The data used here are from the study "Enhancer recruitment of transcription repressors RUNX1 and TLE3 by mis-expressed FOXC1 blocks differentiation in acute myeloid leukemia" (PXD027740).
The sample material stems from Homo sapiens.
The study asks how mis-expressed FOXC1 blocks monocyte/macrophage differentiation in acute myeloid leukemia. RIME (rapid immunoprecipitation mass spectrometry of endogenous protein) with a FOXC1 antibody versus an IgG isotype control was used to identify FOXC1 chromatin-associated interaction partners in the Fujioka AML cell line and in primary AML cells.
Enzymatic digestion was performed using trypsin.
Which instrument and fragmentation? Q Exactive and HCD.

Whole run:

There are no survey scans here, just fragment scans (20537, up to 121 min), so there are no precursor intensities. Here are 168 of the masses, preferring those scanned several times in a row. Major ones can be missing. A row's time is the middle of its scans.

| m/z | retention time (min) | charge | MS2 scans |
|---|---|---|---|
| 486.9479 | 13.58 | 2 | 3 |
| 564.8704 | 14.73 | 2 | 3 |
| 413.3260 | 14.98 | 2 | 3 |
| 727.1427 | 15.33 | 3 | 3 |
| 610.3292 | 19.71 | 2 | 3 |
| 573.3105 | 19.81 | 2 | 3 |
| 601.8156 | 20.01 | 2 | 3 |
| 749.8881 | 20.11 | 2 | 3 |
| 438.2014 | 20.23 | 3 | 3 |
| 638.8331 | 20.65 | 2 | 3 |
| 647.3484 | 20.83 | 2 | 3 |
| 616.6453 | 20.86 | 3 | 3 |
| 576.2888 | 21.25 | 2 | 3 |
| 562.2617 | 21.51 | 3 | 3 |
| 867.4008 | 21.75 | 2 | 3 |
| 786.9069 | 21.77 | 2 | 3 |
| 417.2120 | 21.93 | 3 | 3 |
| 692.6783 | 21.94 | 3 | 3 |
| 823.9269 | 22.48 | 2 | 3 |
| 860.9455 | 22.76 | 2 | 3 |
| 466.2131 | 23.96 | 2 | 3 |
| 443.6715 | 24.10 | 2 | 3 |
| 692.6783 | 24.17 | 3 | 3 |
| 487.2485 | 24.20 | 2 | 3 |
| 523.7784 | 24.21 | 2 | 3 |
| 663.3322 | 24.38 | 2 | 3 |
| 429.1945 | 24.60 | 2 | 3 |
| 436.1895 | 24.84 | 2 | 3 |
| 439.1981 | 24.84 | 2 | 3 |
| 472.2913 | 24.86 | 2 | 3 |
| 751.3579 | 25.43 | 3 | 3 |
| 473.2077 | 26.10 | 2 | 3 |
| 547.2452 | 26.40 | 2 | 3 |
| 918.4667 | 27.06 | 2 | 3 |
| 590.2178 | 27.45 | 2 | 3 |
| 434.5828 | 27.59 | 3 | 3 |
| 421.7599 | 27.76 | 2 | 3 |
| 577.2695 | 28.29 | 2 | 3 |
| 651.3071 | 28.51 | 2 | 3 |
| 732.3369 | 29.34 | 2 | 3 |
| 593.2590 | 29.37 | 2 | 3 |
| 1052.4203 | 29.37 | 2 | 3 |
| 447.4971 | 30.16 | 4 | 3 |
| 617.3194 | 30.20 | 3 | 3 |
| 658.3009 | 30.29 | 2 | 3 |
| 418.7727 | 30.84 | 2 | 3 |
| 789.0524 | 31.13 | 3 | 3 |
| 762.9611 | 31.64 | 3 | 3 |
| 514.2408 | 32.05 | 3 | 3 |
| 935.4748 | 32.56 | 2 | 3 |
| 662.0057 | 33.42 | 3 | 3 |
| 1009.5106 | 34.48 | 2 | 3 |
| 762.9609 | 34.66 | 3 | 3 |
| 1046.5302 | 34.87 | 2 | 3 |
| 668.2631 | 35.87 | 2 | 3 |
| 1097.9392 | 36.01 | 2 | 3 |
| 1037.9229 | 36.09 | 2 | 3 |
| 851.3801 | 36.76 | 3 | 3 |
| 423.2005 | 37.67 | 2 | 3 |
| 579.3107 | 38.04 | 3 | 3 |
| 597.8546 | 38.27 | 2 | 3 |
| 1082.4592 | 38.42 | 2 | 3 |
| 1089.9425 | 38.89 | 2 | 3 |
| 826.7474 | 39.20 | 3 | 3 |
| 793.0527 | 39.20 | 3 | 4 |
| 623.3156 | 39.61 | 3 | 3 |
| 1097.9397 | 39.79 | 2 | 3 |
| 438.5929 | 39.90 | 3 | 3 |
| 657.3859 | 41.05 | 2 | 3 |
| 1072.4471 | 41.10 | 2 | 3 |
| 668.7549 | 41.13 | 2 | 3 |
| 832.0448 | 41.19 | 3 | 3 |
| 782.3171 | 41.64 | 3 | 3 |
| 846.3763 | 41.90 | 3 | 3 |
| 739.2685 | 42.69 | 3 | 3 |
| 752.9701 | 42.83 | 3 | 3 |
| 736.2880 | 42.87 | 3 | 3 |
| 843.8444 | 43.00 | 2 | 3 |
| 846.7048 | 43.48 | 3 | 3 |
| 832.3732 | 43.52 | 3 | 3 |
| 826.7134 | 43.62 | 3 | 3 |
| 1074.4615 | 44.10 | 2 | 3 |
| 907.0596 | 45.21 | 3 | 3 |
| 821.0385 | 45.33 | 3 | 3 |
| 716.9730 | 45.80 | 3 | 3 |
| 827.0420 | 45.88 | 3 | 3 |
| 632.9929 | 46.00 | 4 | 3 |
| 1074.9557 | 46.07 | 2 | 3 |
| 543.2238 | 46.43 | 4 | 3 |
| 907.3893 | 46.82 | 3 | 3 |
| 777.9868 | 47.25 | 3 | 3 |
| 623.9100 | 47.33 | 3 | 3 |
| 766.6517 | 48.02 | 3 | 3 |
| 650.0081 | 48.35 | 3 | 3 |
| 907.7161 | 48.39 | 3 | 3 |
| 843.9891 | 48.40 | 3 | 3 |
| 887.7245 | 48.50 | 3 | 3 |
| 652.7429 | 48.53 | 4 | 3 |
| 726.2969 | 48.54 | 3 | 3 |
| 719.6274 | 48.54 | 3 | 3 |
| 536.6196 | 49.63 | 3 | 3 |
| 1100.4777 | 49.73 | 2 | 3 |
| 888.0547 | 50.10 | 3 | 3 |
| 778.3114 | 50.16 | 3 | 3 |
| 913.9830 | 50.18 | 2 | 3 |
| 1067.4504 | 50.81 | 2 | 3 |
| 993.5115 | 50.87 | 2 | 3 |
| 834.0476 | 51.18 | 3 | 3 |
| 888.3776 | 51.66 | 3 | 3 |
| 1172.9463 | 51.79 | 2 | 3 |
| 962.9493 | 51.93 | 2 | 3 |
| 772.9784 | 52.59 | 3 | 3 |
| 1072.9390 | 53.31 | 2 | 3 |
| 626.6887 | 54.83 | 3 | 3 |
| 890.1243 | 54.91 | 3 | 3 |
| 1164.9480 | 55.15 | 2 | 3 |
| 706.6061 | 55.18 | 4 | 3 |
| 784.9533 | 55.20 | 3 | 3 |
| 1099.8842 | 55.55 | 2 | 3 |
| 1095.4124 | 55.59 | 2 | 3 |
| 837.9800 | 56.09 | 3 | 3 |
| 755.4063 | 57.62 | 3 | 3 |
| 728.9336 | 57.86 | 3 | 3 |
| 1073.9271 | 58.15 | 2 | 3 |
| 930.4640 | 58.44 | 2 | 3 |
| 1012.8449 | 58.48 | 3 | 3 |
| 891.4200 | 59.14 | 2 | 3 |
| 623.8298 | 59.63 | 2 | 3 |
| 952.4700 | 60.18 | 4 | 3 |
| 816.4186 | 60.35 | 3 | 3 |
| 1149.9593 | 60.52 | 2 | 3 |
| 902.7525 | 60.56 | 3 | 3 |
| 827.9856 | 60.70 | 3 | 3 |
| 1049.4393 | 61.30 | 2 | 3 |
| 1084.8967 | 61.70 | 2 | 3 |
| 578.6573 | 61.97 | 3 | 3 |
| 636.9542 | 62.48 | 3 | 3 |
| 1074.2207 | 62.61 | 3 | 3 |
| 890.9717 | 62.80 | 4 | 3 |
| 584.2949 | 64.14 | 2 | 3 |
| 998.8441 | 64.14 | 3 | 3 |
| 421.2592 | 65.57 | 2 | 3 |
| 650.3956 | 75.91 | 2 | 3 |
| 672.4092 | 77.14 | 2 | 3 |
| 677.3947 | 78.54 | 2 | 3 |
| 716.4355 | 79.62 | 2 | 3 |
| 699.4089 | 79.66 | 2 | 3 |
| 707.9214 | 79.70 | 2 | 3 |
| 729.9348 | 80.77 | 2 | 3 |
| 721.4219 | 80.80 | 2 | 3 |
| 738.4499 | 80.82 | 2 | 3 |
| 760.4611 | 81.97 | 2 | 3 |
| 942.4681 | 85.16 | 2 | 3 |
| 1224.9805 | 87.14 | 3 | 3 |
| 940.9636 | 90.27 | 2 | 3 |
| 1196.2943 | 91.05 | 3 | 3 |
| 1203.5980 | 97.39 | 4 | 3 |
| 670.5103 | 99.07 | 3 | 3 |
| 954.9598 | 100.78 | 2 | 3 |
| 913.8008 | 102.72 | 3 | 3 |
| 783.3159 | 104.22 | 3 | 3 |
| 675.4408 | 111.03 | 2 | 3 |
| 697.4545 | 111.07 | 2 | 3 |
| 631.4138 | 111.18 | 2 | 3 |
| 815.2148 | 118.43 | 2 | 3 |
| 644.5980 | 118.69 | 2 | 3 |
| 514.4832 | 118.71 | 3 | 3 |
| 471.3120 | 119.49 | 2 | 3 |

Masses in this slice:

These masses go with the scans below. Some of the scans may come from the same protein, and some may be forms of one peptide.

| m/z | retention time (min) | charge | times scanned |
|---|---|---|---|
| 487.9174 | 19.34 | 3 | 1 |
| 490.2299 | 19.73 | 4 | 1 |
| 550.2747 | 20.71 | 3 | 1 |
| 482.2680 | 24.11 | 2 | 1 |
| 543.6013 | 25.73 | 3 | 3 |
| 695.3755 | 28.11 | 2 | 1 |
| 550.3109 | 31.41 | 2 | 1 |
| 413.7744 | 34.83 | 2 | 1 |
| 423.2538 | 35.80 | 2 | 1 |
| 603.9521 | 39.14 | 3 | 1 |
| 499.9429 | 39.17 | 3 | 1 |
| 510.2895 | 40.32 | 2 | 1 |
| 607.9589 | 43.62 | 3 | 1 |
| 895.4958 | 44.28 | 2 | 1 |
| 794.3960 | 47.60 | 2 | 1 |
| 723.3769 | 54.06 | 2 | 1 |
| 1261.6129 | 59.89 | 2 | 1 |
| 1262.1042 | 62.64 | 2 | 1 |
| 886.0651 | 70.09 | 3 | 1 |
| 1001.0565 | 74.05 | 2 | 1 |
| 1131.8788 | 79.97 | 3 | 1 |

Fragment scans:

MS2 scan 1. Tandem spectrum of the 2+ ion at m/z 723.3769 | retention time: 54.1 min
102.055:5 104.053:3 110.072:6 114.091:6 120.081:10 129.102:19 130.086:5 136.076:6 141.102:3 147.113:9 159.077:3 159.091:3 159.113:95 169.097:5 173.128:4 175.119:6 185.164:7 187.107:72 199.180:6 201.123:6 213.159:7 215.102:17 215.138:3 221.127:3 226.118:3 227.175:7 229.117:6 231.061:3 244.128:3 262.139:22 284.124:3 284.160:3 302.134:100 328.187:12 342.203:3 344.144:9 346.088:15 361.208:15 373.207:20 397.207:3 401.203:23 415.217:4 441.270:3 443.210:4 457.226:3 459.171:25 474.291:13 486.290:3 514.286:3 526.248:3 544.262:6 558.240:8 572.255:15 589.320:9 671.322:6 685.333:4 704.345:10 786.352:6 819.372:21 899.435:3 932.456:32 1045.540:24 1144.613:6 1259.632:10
Match: SVDVILDDDLVDK
Assignment confidence: 0.99
Protein: DNA replication licensing factor MCM3 (MCM3, P25205)
What each peak is:
m/z 147.113: y1
m/z 262.139: y2
m/z 361.208: y3
m/z 474.291: y4
m/z 589.320: y5
m/z 704.345: y6
m/z 819.372: y7
m/z 932.456: y8
m/z 1045.540: y9
m/z 1144.613: y10
m/z 1259.632: y11
m/z 187.107: b2
m/z 302.134: b3
m/z 401.203: b4
m/z 514.286: b5
m/z 129.102: y1-H2O
m/z 130.086: y1-NH3
m/z 244.128: y2-H2O
m/z 169.097: b2-H2O
m/z 284.124: b3-H2O
m/z 159.113: a2
m/z 373.207: a4
m/z 486.290: a5
m/z 185.164: internal VI-CO
m/z 199.180: internal IL-CO
m/z 201.123: internal LD-CO
m/z 213.159: internal VI
m/z 215.102: internal VD
m/z 227.175: internal IL
m/z 229.117: internal LD
m/z 231.061: internal DD
m/z 328.187: internal DVI
m/z 342.203: internal ILD
m/z 344.144: internal LDD
m/z 346.088: internal DDD
m/z 441.270: internal DVIL
m/z 443.210: internal DDLV
m/z 457.226: internal ILDD
m/z 459.171: internal LDDD

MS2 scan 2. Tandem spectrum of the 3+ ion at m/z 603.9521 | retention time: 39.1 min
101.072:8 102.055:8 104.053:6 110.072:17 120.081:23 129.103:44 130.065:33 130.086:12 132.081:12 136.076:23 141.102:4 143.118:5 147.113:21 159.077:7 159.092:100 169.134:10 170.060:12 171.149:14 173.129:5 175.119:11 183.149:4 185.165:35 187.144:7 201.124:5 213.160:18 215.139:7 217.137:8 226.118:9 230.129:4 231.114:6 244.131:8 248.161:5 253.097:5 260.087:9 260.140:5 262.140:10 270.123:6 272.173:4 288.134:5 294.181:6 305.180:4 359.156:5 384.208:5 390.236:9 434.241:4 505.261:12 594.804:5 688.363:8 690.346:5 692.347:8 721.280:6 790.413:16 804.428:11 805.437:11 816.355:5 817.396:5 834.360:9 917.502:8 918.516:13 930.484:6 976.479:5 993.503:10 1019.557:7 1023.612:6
Match: SGDMKDSIWWVDKDK
Assignment confidence: 0.99
Protein: Transcription factor PU.1 (SPI1, P17947)
What each peak is:
m/z 147.113: y1
m/z 262.140: y2
m/z 390.236: y3
m/z 505.261: y4
m/z 790.413: y6
m/z 976.479: y7
m/z 260.087: b3
m/z 721.280: b7
m/z 834.360: b8
m/z 129.103: y1-H2O
m/z 130.086: y1-NH3
m/z 244.131: y2-H2O
m/z 816.355: b8-H2O
m/z 359.156: internal DKD
m/z 104.053: M immonium
m/z 159.092: W immonium

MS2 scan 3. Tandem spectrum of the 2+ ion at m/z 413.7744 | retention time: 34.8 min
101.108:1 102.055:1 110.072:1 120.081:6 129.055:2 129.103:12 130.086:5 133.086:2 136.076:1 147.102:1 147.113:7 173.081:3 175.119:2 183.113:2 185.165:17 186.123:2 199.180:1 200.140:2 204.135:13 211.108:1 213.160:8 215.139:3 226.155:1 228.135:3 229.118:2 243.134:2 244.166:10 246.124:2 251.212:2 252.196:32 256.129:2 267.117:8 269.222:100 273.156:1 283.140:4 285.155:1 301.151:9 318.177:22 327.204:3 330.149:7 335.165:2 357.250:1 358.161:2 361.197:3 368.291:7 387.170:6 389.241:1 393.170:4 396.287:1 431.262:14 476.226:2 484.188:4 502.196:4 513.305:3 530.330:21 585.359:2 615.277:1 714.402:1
Match: no confident match

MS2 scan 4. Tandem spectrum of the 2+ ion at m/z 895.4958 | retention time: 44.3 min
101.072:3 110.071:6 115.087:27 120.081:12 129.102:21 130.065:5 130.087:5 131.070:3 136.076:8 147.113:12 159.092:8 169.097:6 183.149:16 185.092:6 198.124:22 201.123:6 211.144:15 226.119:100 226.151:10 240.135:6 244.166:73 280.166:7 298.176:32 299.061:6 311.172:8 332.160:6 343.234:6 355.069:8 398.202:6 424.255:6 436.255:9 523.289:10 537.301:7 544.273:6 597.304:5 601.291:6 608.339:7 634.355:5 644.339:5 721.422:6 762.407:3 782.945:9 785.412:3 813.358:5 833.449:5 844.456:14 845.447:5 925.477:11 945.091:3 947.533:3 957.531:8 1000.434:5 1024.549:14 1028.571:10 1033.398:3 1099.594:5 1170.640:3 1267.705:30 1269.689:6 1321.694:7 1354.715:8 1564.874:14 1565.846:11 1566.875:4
Match: PQPLSPAAALGSGSAAAVPK
Assignment confidence: 0.99
Protein: Forkhead box protein C1 (FOXC1, Q12948)
What each peak is:
m/z 147.113: y1
m/z 244.166: y2
m/z 343.234: y3
m/z 844.456: y10
m/z 957.531: y11
m/z 1028.571: y12
m/z 1099.594: y13
m/z 1170.640: y14
m/z 1267.705: y15
m/z 634.355: y15++
m/z 1354.715: y16
m/z 1564.874: y18
m/z 782.945: y18++
m/z 226.119: b2
m/z 436.255: b4
m/z 523.289: b5
m/z 762.407: b8
m/z 833.449: b9
m/z 129.102: y1-H2O
m/z 130.087: y1-NH3
m/z 198.124: a2
m/z 169.097: internal PA
m/z 183.149: internal PL-CO
m/z 185.092: internal SP
m/z 201.123: internal LS
m/z 211.144: internal PL
m/z 240.135: internal PAA
m/z 280.166: internal PLS-H2O
m/z 298.176: internal PLS
m/z 311.172: internal PAAA
m/z 424.255: internal PAAAL
m/z 537.301: internal PLSPAA
m/z 101.072: Q immonium

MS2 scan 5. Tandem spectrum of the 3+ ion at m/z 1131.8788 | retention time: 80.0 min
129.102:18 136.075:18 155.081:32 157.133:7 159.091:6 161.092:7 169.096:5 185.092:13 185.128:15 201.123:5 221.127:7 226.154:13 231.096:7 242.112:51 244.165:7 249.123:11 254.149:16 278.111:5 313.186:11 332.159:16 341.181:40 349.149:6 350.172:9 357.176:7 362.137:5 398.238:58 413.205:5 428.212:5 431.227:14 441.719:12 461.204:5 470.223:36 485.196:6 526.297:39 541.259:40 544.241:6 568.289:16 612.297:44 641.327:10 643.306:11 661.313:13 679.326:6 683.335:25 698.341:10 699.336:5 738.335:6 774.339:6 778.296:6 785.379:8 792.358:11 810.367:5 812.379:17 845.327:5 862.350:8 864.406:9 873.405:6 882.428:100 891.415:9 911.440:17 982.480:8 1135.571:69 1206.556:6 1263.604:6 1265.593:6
Match: AAGVEAAAEVAATEIKMEEESGAP[+15.9949]GVPS[+27.9949]GNGAPGPK
Assignment confidence: 0.35
Protein: Heterogeneous nuclear ribonucleoprotein M (HNRNPM, P52272), if the peptide is right
What each peak is:
m/z 244.165: y2
m/z 398.238: y4
m/z 526.297: y6
m/z 428.212: b5
m/z 641.327: b8
m/z 129.102: y1-H2O
m/z 226.154: y2-H2O

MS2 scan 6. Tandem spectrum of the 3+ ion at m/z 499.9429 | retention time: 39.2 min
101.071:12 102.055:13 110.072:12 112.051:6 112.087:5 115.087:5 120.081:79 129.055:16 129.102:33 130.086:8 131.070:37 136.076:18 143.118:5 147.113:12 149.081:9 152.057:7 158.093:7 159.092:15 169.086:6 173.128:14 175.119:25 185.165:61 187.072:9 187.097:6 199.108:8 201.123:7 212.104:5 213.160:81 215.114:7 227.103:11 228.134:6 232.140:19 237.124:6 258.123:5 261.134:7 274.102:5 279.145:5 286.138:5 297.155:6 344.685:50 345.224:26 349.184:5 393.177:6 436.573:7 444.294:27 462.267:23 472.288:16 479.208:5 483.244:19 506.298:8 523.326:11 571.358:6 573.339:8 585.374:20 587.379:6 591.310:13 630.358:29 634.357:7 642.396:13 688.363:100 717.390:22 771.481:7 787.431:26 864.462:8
Match: KLTYQFSGEVLGR
Assignment confidence: 0.99
Protein: Transcription factor PU.1 (SPI1, P17947)
What each peak is:
m/z 175.119: y1
m/z 232.140: y2
m/z 345.224: y3
m/z 444.294: y4
m/z 573.339: y5
m/z 630.358: y6
m/z 717.390: y7
m/z 864.462: y8
m/z 506.298: b4
m/z 634.357: b5
m/z 158.093: y1-NH3
m/z 215.114: y2-NH3
m/z 274.102: internal SGE
m/z 286.138: internal GEV
m/z 393.177: internal TYQ
m/z 101.071: Q immonium
m/z 102.055: E immonium
m/z 112.087: R-NH3 immonium
m/z 120.081: F immonium
m/z 136.076: Y immonium
Likely interfering peptide: LVVPELSSR, charge 2, m/z 500.30; its peaks: b2 213.160, y3 349.184, y4 462.267, y5 591.310, y6 688.363, y7 787.431

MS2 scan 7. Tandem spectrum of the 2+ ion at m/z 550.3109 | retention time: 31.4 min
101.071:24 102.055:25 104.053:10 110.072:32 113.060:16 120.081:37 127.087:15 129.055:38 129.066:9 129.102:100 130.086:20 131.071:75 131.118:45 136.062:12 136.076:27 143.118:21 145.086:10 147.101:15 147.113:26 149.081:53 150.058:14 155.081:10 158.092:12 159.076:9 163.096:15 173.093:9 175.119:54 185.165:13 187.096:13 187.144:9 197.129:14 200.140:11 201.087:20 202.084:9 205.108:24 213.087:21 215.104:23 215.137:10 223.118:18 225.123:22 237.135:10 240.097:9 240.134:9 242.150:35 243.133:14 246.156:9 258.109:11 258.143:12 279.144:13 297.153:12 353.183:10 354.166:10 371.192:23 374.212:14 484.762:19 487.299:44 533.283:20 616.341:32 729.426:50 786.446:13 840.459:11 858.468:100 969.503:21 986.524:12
Match: IQELEIQAR
Assignment confidence: 0.99
Protein: Transcription factor EC (TFEC, O14948)
What each peak is:
m/z 175.119: y1
m/z 246.156: y2
m/z 374.212: y3
m/z 487.299: y4
m/z 616.341: y5
m/z 729.426: y6
m/z 858.468: y7
m/z 986.524: y8
m/z 242.150: b2
m/z 371.192: b3
m/z 158.092: y1-NH3
m/z 840.459: y7-H2O
m/z 969.503: y8-NH3
m/z 484.762: y8-H2O++
m/z 225.123: b2-NH3
m/z 353.183: b3-H2O
m/z 354.166: b3-NH3
m/z 101.071: Q immonium
m/z 102.055: E immonium

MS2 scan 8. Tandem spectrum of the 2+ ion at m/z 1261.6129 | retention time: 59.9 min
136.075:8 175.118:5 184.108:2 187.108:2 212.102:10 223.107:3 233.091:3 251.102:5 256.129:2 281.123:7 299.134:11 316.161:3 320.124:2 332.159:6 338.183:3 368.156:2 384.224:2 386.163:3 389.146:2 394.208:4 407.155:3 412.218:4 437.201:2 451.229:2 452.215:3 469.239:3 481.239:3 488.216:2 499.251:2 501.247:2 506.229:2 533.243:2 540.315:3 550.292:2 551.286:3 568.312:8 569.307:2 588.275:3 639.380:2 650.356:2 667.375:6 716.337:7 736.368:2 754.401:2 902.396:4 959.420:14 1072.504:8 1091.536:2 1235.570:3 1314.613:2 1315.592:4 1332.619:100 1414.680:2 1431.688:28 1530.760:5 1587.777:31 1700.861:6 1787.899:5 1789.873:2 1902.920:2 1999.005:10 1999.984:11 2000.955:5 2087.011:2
Match: YSVSSPNSLGVVPYLGGEQSYYR
Assignment confidence: 0.99
Protein: Forkhead box protein C1 (FOXC1, Q12948)
What each peak is:
m/z 175.118: y1
m/z 338.183: y2
m/z 501.247: y3
m/z 588.275: y4
m/z 716.337: y5
m/z 902.396: y7
m/z 959.420: y8
m/z 1072.504: y9
m/z 1235.570: y10
m/z 1332.619: y11
m/z 1431.688: y12
m/z 1530.760: y13
m/z 1587.777: y14
m/z 1700.861: y15
m/z 1787.899: y16
m/z 1999.005: y18
m/z 251.102: b2
m/z 437.201: b4
m/z 1091.536: b11
m/z 1314.613: y11-H2O
m/z 1315.592: y11-NH3
m/z 1414.680: y12-NH3
m/z 233.091: b2-H2O
m/z 332.159: b3-H2O
m/z 506.229: b5-H2O
m/z 1789.873: b18-NH3
m/z 223.107: a2
m/z 184.108: internal PN-CO
m/z 187.108: internal SV
m/z 212.102: internal PN
m/z 281.123: internal SPN-H2O
m/z 299.134: internal SPN
m/z 386.163: internal SSPN
m/z 412.218: internal PNSL
m/z 469.239: internal PNSLG
m/z 568.312: internal PNSLGV
m/z 136.075: Y immonium

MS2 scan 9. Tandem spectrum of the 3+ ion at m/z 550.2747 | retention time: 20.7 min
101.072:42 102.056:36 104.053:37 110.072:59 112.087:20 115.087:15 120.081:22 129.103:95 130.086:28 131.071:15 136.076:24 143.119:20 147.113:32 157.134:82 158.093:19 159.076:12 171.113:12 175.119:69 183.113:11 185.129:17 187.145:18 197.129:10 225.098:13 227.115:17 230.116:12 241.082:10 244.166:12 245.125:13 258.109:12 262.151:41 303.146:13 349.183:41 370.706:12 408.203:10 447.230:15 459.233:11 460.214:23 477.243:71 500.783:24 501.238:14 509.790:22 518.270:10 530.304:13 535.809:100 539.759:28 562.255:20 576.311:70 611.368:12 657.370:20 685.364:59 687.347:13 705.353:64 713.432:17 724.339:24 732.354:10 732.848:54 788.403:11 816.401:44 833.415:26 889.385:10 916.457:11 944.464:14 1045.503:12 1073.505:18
Match: ALSRQEMQEVQSSR
Assignment confidence: 0.99
Protein: Heterogeneous nuclear ribonucleoproteins A2/B1 (HNRNPA2B1, P22626)
What each peak is:
m/z 175.119: y1
m/z 262.151: y2
m/z 349.183: y3
m/z 477.243: y4
m/z 576.311: y5
m/z 705.353: y6
m/z 833.415: y7
m/z 732.848: y12++
m/z 185.129: b2
m/z 685.364: b6
m/z 816.401: b7
m/z 944.464: b8
m/z 1073.505: b9
m/z 158.093: y1-NH3
m/z 245.125: y2-NH3
m/z 459.233: y4-H2O
m/z 460.214: y4-NH3
m/z 230.116: y4-H2O++
m/z 687.347: y6-H2O
m/z 408.203: y7-H2O++
m/z 724.339: y12-NH3++
m/z 157.134: a2
m/z 244.166: a3
m/z 657.370: a6
m/z 258.109: internal QE
m/z 101.072: Q immonium
m/z 102.056: E immonium
m/z 104.053: M immonium
m/z 112.087: R-NH3 immonium

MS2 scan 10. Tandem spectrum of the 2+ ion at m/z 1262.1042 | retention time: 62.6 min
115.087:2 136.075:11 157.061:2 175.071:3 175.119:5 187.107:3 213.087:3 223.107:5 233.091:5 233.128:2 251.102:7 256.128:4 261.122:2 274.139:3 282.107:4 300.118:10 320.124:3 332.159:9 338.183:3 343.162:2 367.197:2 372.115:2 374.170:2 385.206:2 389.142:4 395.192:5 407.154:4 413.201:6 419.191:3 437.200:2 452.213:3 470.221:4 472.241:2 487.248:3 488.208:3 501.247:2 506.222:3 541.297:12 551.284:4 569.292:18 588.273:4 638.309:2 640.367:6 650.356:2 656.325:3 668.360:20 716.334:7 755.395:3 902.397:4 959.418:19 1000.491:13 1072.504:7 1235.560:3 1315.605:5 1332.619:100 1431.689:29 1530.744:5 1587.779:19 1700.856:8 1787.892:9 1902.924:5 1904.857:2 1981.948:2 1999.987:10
Relative to scan 8, the neutral mass is about 0.98 Da heavier. Recurring here: that scan's y9, y10, y11, y12, y13, y14, y15 and y16. Moved by the same mass: scan 8's y18 to 1999.987.
Match: YSVSSPN[+0.9840]SLGVVPYLGGEQSYYR
Assignment confidence: 0.99
Protein: Forkhead box protein C1 (FOXC1, Q12948)
What each peak is:
m/z 175.119: y1
m/z 338.183: y2
m/z 501.247: y3
m/z 588.273: y4
m/z 716.334: y5
m/z 902.397: y7
m/z 959.418: y8
m/z 1072.504: y9
m/z 1235.560: y10
m/z 1332.619: y11
m/z 1431.689: y12
m/z 1530.744: y13
m/z 1587.779: y14
m/z 1700.856: y15
m/z 1787.892: y16
m/z 1902.924: y17
m/z 1999.987: y18
m/z 1000.491: y18++
m/z 251.102: b2
m/z 437.200: b4
m/z 1315.605: y11-NH3
m/z 1981.948: y18-H2O
m/z 233.091: b2-H2O
m/z 332.159: b3-H2O
m/z 419.191: b4-H2O
m/z 506.222: b5-H2O
m/z 223.107: a2
m/z 157.061: internal SS-H2O
m/z 175.071: internal SS
m/z 187.107: internal SV
m/z 213.087: internal PN[+0.9840]
m/z 233.128: internal PY-CO
m/z 256.128: internal SVS-H2O
m/z 261.122: internal PY
m/z 274.139: internal SVS
m/z 282.107: internal SPN[+0.9840]-H2O
m/z 300.118: internal SPN[+0.9840]
m/z 413.201: internal PN[+0.9840]SL
m/z 470.221: internal PN[+0.9840]SLG
m/z 569.292: internal PN[+0.9840]SLGV
m/z 136.075: Y immonium

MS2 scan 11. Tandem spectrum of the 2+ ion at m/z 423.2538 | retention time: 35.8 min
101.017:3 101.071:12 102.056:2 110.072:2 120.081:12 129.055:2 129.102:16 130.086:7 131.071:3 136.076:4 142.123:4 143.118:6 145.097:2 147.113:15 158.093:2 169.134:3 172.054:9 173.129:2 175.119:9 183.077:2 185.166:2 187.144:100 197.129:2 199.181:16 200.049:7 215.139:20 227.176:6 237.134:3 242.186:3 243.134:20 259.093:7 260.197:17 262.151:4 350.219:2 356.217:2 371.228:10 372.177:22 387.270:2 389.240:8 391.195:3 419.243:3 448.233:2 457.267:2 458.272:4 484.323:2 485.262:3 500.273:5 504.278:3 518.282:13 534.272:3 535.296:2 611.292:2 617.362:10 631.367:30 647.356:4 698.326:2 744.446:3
Match: ITLEELK
Assignment confidence: 0.45
Not ruled out: TLIEELK 0.20; TLLEEIK 0.20
What each peak is, taking the likeliest candidate:
m/z 147.113: y1
m/z 260.197: y2
m/z 389.240: y3
m/z 518.282: y4
m/z 631.367: y5
m/z 215.139: b2
m/z 457.267: b4
m/z 129.102: y1-H2O
m/z 130.086: y1-NH3
m/z 242.186: y2-H2O
m/z 371.228: y3-H2O
m/z 500.273: y4-H2O
m/z 197.129: b2-H2O
m/z 187.144: a2
m/z 243.134: internal LE
m/z 259.093: internal EE
m/z 372.177: internal LEE
m/z 485.262: internal LEEL
m/z 102.056: E immonium

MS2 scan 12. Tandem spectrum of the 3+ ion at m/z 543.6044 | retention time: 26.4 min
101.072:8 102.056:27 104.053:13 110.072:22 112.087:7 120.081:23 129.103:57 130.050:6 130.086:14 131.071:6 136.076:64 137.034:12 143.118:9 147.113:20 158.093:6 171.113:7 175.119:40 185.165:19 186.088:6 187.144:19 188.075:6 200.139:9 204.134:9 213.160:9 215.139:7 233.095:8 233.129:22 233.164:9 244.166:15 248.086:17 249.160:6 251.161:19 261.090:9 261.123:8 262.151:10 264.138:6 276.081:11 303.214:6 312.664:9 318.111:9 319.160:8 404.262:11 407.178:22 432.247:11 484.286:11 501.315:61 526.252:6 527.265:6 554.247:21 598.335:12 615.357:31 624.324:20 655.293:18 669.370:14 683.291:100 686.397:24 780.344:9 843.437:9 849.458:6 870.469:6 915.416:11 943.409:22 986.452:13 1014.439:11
Match: no reliable match

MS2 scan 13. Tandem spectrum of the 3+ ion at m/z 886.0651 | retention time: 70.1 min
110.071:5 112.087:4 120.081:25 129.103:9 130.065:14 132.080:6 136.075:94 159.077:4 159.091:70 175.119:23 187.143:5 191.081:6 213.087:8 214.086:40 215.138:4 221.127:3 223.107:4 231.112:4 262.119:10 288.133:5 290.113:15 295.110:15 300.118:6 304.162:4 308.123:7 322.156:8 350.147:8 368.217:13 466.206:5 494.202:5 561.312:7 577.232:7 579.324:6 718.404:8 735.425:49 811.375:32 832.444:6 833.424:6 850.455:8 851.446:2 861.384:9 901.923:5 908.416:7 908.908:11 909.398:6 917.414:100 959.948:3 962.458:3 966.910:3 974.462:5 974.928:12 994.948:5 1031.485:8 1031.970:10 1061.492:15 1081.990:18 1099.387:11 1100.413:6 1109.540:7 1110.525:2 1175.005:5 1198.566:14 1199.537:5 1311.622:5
Match: GSYWTLDPDSYNMFEN[+0.9840]GSFLRR
Assignment confidence: 0.90
Protein: Forkhead box protein C1 (FOXC1, Q12948) (or a close relative)
What each peak is:
m/z 175.119: y1
m/z 735.425: y6
m/z 368.217: y6++
m/z 850.455: y7
m/z 811.375: y13++
m/z 917.414: y15++
m/z 974.928: y16++
m/z 1081.990: y18++
m/z 308.123: b3
m/z 494.202: b4
m/z 718.404: y6-NH3
m/z 832.444: y7-H2O
m/z 833.424: y7-NH3
m/z 1109.540: y9-NH3
m/z 908.416: y15-H2O++
m/z 908.908: y15-NH3++
m/z 290.113: b3-H2O
m/z 466.206: a4
m/z 187.143: internal TL-CO
m/z 213.087: internal DP
m/z 215.138: internal TL
m/z 288.133: internal WT
m/z 300.118: internal PDS
m/z 322.156: internal YW-CO
m/z 350.147: internal YW
m/z 112.087: R-NH3 immonium
m/z 120.081: F immonium
m/z 136.075: Y immonium
m/z 159.091: W immonium

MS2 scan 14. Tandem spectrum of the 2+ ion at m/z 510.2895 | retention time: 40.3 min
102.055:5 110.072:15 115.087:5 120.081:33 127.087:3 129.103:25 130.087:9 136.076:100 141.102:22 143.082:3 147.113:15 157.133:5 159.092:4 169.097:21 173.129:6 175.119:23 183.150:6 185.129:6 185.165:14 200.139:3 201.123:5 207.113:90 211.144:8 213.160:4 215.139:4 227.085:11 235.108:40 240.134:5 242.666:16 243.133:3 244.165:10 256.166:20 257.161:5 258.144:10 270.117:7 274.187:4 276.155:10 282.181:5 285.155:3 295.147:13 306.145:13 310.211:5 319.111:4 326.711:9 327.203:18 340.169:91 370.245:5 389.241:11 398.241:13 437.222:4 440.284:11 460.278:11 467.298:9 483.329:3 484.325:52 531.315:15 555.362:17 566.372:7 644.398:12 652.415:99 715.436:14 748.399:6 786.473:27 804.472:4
Match: AAPRPTPGPR
Assignment confidence: 0.55
Protein: UDP-GlcNAc:betaGal beta-1,3-N-acetylglucosaminyltransferase 9 (B3GNT9, Q6UX72), if the peptide is right
What each peak is:
m/z 175.119: y1
m/z 143.082: b2
m/z 240.134: b3
m/z 748.399: b8
m/z 115.087: a2

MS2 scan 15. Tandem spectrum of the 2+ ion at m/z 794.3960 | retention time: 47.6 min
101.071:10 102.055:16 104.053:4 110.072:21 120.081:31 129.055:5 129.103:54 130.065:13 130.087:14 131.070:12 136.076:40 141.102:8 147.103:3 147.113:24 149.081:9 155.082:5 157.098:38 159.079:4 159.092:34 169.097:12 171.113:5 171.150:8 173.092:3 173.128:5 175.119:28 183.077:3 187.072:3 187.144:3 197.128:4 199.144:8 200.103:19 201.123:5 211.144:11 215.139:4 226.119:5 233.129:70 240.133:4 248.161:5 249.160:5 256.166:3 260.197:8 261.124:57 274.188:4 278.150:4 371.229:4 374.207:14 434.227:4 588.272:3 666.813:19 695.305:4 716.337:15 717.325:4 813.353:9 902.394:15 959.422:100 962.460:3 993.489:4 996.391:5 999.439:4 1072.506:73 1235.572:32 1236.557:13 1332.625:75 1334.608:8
Compared with scan 8, the neutral mass is about 934.43 Da lighter. Recurring here: that scan's y1, y5, y7, y8, y9, y10 and y11. Shifted by that mass: scan 8's b11 to 157.098 (b2 here).
Match: GVVPYLGGEQSYYR
Assignment confidence: 0.99
Protein: Forkhead box protein C1 (FOXC1, Q12948)
What each peak is:
m/z 175.119: y1
m/z 716.337: y5
m/z 902.394: y7
m/z 959.422: y8
m/z 1072.506: y9
m/z 1235.572: y10
m/z 1332.625: y11
m/z 666.813: y11++
m/z 157.098: b2
m/z 256.166: b3
m/z 129.103: a2
m/z 171.113: internal LG
m/z 171.150: internal VV-CO
m/z 187.072: internal GE
m/z 197.128: internal VP
m/z 199.144: internal VV
m/z 233.129: internal PY-CO
m/z 261.124: internal PY
m/z 374.207: internal PYL
m/z 101.071: Q immonium
m/z 102.055: E immonium
m/z 136.076: Y immonium

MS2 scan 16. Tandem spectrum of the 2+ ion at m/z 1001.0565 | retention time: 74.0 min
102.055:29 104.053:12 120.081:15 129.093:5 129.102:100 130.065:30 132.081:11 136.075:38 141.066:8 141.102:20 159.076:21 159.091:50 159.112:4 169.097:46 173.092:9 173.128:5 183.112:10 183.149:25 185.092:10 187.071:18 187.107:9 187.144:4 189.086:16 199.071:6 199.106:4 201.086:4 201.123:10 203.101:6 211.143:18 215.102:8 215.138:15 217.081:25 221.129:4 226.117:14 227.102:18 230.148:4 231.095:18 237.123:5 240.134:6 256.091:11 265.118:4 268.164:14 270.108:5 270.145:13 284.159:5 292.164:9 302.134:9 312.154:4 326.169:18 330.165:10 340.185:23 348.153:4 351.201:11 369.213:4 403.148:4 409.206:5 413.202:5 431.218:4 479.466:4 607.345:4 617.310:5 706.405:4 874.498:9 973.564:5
Match: no reliable match

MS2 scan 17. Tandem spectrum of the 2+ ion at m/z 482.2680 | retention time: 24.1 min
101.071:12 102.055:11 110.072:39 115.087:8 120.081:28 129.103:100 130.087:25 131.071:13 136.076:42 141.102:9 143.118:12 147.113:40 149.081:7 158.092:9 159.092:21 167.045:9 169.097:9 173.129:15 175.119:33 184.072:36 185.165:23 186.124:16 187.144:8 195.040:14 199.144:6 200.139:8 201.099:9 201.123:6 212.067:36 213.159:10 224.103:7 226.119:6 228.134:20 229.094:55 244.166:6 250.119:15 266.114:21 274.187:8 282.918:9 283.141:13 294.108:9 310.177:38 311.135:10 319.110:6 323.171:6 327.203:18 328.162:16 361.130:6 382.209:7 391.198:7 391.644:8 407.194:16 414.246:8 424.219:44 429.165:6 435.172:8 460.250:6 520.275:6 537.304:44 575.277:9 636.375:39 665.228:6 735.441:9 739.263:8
Match: NNVVINYK
Assignment confidence: 0.99
Protein: Pre-mRNA-processing-splicing factor 8 (PRPF8, Q6P2Q9)
What each peak is:
m/z 147.113: y1
m/z 310.177: y2
m/z 424.219: y3
m/z 537.304: y4
m/z 636.375: y5
m/z 735.441: y6
m/z 229.094: b2
m/z 328.162: b3
m/z 129.103: y1-H2O
m/z 130.087: y1-NH3
m/z 407.194: y3-NH3
m/z 520.275: y4-NH3
m/z 212.067: b2-NH3
m/z 311.135: b3-NH3
m/z 201.099: a2
m/z 327.203: internal VIN
m/z 391.198: internal INY
m/z 136.076: Y immonium

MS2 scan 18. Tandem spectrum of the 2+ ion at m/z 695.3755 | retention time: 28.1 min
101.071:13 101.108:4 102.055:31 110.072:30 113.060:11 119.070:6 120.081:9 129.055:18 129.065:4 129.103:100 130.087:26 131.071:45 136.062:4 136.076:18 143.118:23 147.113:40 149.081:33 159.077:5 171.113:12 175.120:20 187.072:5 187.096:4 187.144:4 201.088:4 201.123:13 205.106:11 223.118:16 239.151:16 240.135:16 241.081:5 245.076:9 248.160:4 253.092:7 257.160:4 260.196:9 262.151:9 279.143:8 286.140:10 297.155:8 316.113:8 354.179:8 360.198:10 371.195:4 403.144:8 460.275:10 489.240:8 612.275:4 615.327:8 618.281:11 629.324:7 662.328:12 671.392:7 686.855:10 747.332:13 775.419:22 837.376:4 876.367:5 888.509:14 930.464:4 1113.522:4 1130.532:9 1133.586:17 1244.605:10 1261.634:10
Match: KQNMILSDEAIK
Assignment confidence: 0.99
Protein: Transport and Golgi organization protein 1 homolog (MIA3, Q5JRA6)
What each peak is:
m/z 147.113: y1
m/z 260.196: y2
m/z 460.275: y4
m/z 662.328: y6
m/z 775.419: y7
m/z 888.509: y8
m/z 1133.586: y10
m/z 1261.634: y11
m/z 257.160: b2
m/z 615.327: b5
m/z 930.464: b8
m/z 1130.532: b10
m/z 129.103: y1-H2O
m/z 130.087: y1-NH3
m/z 1244.605: y11-NH3
m/z 239.151: b2-H2O
m/z 240.135: b2-NH3
m/z 354.179: b3-NH3
m/z 1113.522: b10-NH3
m/z 101.108: a1
m/z 686.855: parent-NH3++
m/z 316.113: internal DEA
m/z 403.144: internal SDEA
m/z 101.071: Q immonium
m/z 102.055: E immonium

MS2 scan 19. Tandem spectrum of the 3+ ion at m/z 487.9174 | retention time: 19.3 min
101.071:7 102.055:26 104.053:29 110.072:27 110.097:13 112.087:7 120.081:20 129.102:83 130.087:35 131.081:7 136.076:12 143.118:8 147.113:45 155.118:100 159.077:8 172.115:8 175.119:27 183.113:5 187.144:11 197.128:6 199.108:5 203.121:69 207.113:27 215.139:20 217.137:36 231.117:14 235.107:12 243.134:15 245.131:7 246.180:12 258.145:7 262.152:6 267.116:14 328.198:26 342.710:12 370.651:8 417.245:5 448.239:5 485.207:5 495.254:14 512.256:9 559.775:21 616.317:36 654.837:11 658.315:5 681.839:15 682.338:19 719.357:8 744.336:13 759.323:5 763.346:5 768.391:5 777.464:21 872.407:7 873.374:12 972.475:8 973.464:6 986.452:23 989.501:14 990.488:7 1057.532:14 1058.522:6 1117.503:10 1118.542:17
Match: VMLESEREQNVK
Assignment confidence: 0.99
Protein: Transport and Golgi organization protein 1 homolog (MIA3, Q5JRA6)
What each peak is:
m/z 147.113: y1
m/z 246.180: y2
m/z 989.501: y8
m/z 495.254: y8++
m/z 1118.542: y9
m/z 559.775: y9++
m/z 616.317: y10++
m/z 681.839: y11++
m/z 231.117: b2
m/z 658.315: b11++
m/z 129.102: y1-H2O
m/z 130.087: y1-NH3
m/z 972.475: y8-NH3
m/z 203.121: a2
m/z 101.071: Q immonium
m/z 102.055: E immonium
m/z 104.053: M immonium
m/z 112.087: R-NH3 immonium
m/z 682.338: y11++ isotope

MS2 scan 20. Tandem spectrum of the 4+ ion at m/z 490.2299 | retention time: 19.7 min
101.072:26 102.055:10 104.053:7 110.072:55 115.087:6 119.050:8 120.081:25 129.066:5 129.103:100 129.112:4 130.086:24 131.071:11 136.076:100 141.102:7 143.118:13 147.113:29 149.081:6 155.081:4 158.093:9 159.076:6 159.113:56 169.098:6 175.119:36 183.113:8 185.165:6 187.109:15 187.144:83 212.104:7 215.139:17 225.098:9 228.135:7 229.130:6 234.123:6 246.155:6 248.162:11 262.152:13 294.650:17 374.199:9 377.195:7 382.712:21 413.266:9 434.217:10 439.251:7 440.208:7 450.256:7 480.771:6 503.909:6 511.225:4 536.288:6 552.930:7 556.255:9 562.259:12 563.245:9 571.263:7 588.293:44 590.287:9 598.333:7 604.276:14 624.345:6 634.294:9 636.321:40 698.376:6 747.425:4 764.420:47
Match: SVYSHPAHAEQYPGGMAR
Assignment confidence: 0.90
Protein: Forkhead box protein C1 (FOXC1, Q12948)
What each peak is:
m/z 175.119: y1
m/z 246.155: y2
m/z 377.195: y3
m/z 434.217: y4
m/z 588.293: y6
m/z 294.650: y6++
m/z 187.109: b2
m/z 440.208: b8++
m/z 604.276: b11++
m/z 158.093: y1-NH3
m/z 229.130: y2-NH3
m/z 571.263: y6-NH3
m/z 169.098: b2-H2O
m/z 556.255: b5-H2O
m/z 159.113: a2
m/z 212.104: internal PGG
m/z 634.294: internal PAHAEQ
m/z 101.072: Q immonium
m/z 102.055: E immonium
m/z 104.053: M immonium
m/z 110.072: H immonium
m/z 129.112: R immonium
m/z 136.076: Y immonium

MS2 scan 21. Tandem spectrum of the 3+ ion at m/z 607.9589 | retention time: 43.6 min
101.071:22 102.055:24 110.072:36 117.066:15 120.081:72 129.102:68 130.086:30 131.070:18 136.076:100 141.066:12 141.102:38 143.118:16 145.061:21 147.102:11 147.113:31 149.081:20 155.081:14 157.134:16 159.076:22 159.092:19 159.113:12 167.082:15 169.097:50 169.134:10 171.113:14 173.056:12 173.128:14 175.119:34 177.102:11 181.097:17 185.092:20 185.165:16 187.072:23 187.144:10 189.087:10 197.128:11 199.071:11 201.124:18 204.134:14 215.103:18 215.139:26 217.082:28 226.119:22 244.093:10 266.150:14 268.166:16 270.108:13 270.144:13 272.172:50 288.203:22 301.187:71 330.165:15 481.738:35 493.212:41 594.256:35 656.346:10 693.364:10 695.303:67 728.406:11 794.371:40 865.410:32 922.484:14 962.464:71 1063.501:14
Match: no peptide assigned

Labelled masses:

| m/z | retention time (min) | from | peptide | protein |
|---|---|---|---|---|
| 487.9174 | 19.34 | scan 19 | VMLESEREQNVK | MIA3 |
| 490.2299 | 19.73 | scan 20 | SVYSHPAHAEQYPGGMAR | FOXC1 |
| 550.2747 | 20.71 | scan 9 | ALSRQEMQEVQSSR | HNRNPA2B1 |
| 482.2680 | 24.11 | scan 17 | NNVVINYK | PRPF8 |
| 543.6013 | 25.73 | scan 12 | unlabelled | - |
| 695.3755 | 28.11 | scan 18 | KQNMILSDEAIK | MIA3 |
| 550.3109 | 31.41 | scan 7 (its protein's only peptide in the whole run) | IQELEIQAR | TFEC (rests on one peptide) |
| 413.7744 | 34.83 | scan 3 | unlabelled | - |
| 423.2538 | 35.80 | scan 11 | ITLEELK (only a guess) | - |
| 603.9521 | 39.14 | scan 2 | SGDMKDSIWWVDKDK | SPI1 |
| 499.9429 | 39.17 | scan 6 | KLTYQFSGEVLGR | SPI1 |
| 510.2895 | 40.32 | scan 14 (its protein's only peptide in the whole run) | AAPRPTPGPR (uncertain) | B3GNT9, if the peptide is right (rests on one peptide) |
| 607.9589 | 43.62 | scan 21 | unlabelled | - |
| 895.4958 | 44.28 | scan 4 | PQPLSPAAALGSGSAAAVPK | FOXC1 |
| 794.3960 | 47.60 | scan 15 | GVVPYLGGEQSYYR | FOXC1 |
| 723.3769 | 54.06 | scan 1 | SVDVILDDDLVDK | MCM3 |
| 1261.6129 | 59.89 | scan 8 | YSVSSPNSLGVVPYLGGEQSYYR | FOXC1 |
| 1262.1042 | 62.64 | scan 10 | YSVSSPN[+0.9840]SLGVVPYLGGEQSYYR | FOXC1 |
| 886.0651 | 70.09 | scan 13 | GSYWTLDPDSYNMFEN[+0.9840]GSFLRR | FOXC1 (or a close relative) |
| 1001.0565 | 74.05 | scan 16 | unlabelled | - |
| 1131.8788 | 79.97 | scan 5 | AAGVEAAAEVAATEIKMEEESGAP[+15.9949]GVPS[+27.9949]GNGAPGPK (only a guess) | HNRNPM, if the peptide is right |

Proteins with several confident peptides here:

- Scans 2 and 6: 2 peptides of Transcription factor PU.1 (SPI1, P17947). These scans cover residues 182-196 and 247-259 of its 270 residues.
- Scans 4, 8, 10, 13, 15 and 20: 5 peptides of Forkhead box protein C1 (FOXC1, Q12948). These scans cover residues 5-27, 45-62, 149-170 and 237-256 of its 553 residues. 1 of the peptides could also come from a close relative.
- Scans 18 and 19: 2 peptides of Transport and Golgi organization protein 1 homolog (MIA3, Q5JRA6). These scans cover residues 1253-1264 and 1288-1299 of its 1907 residues.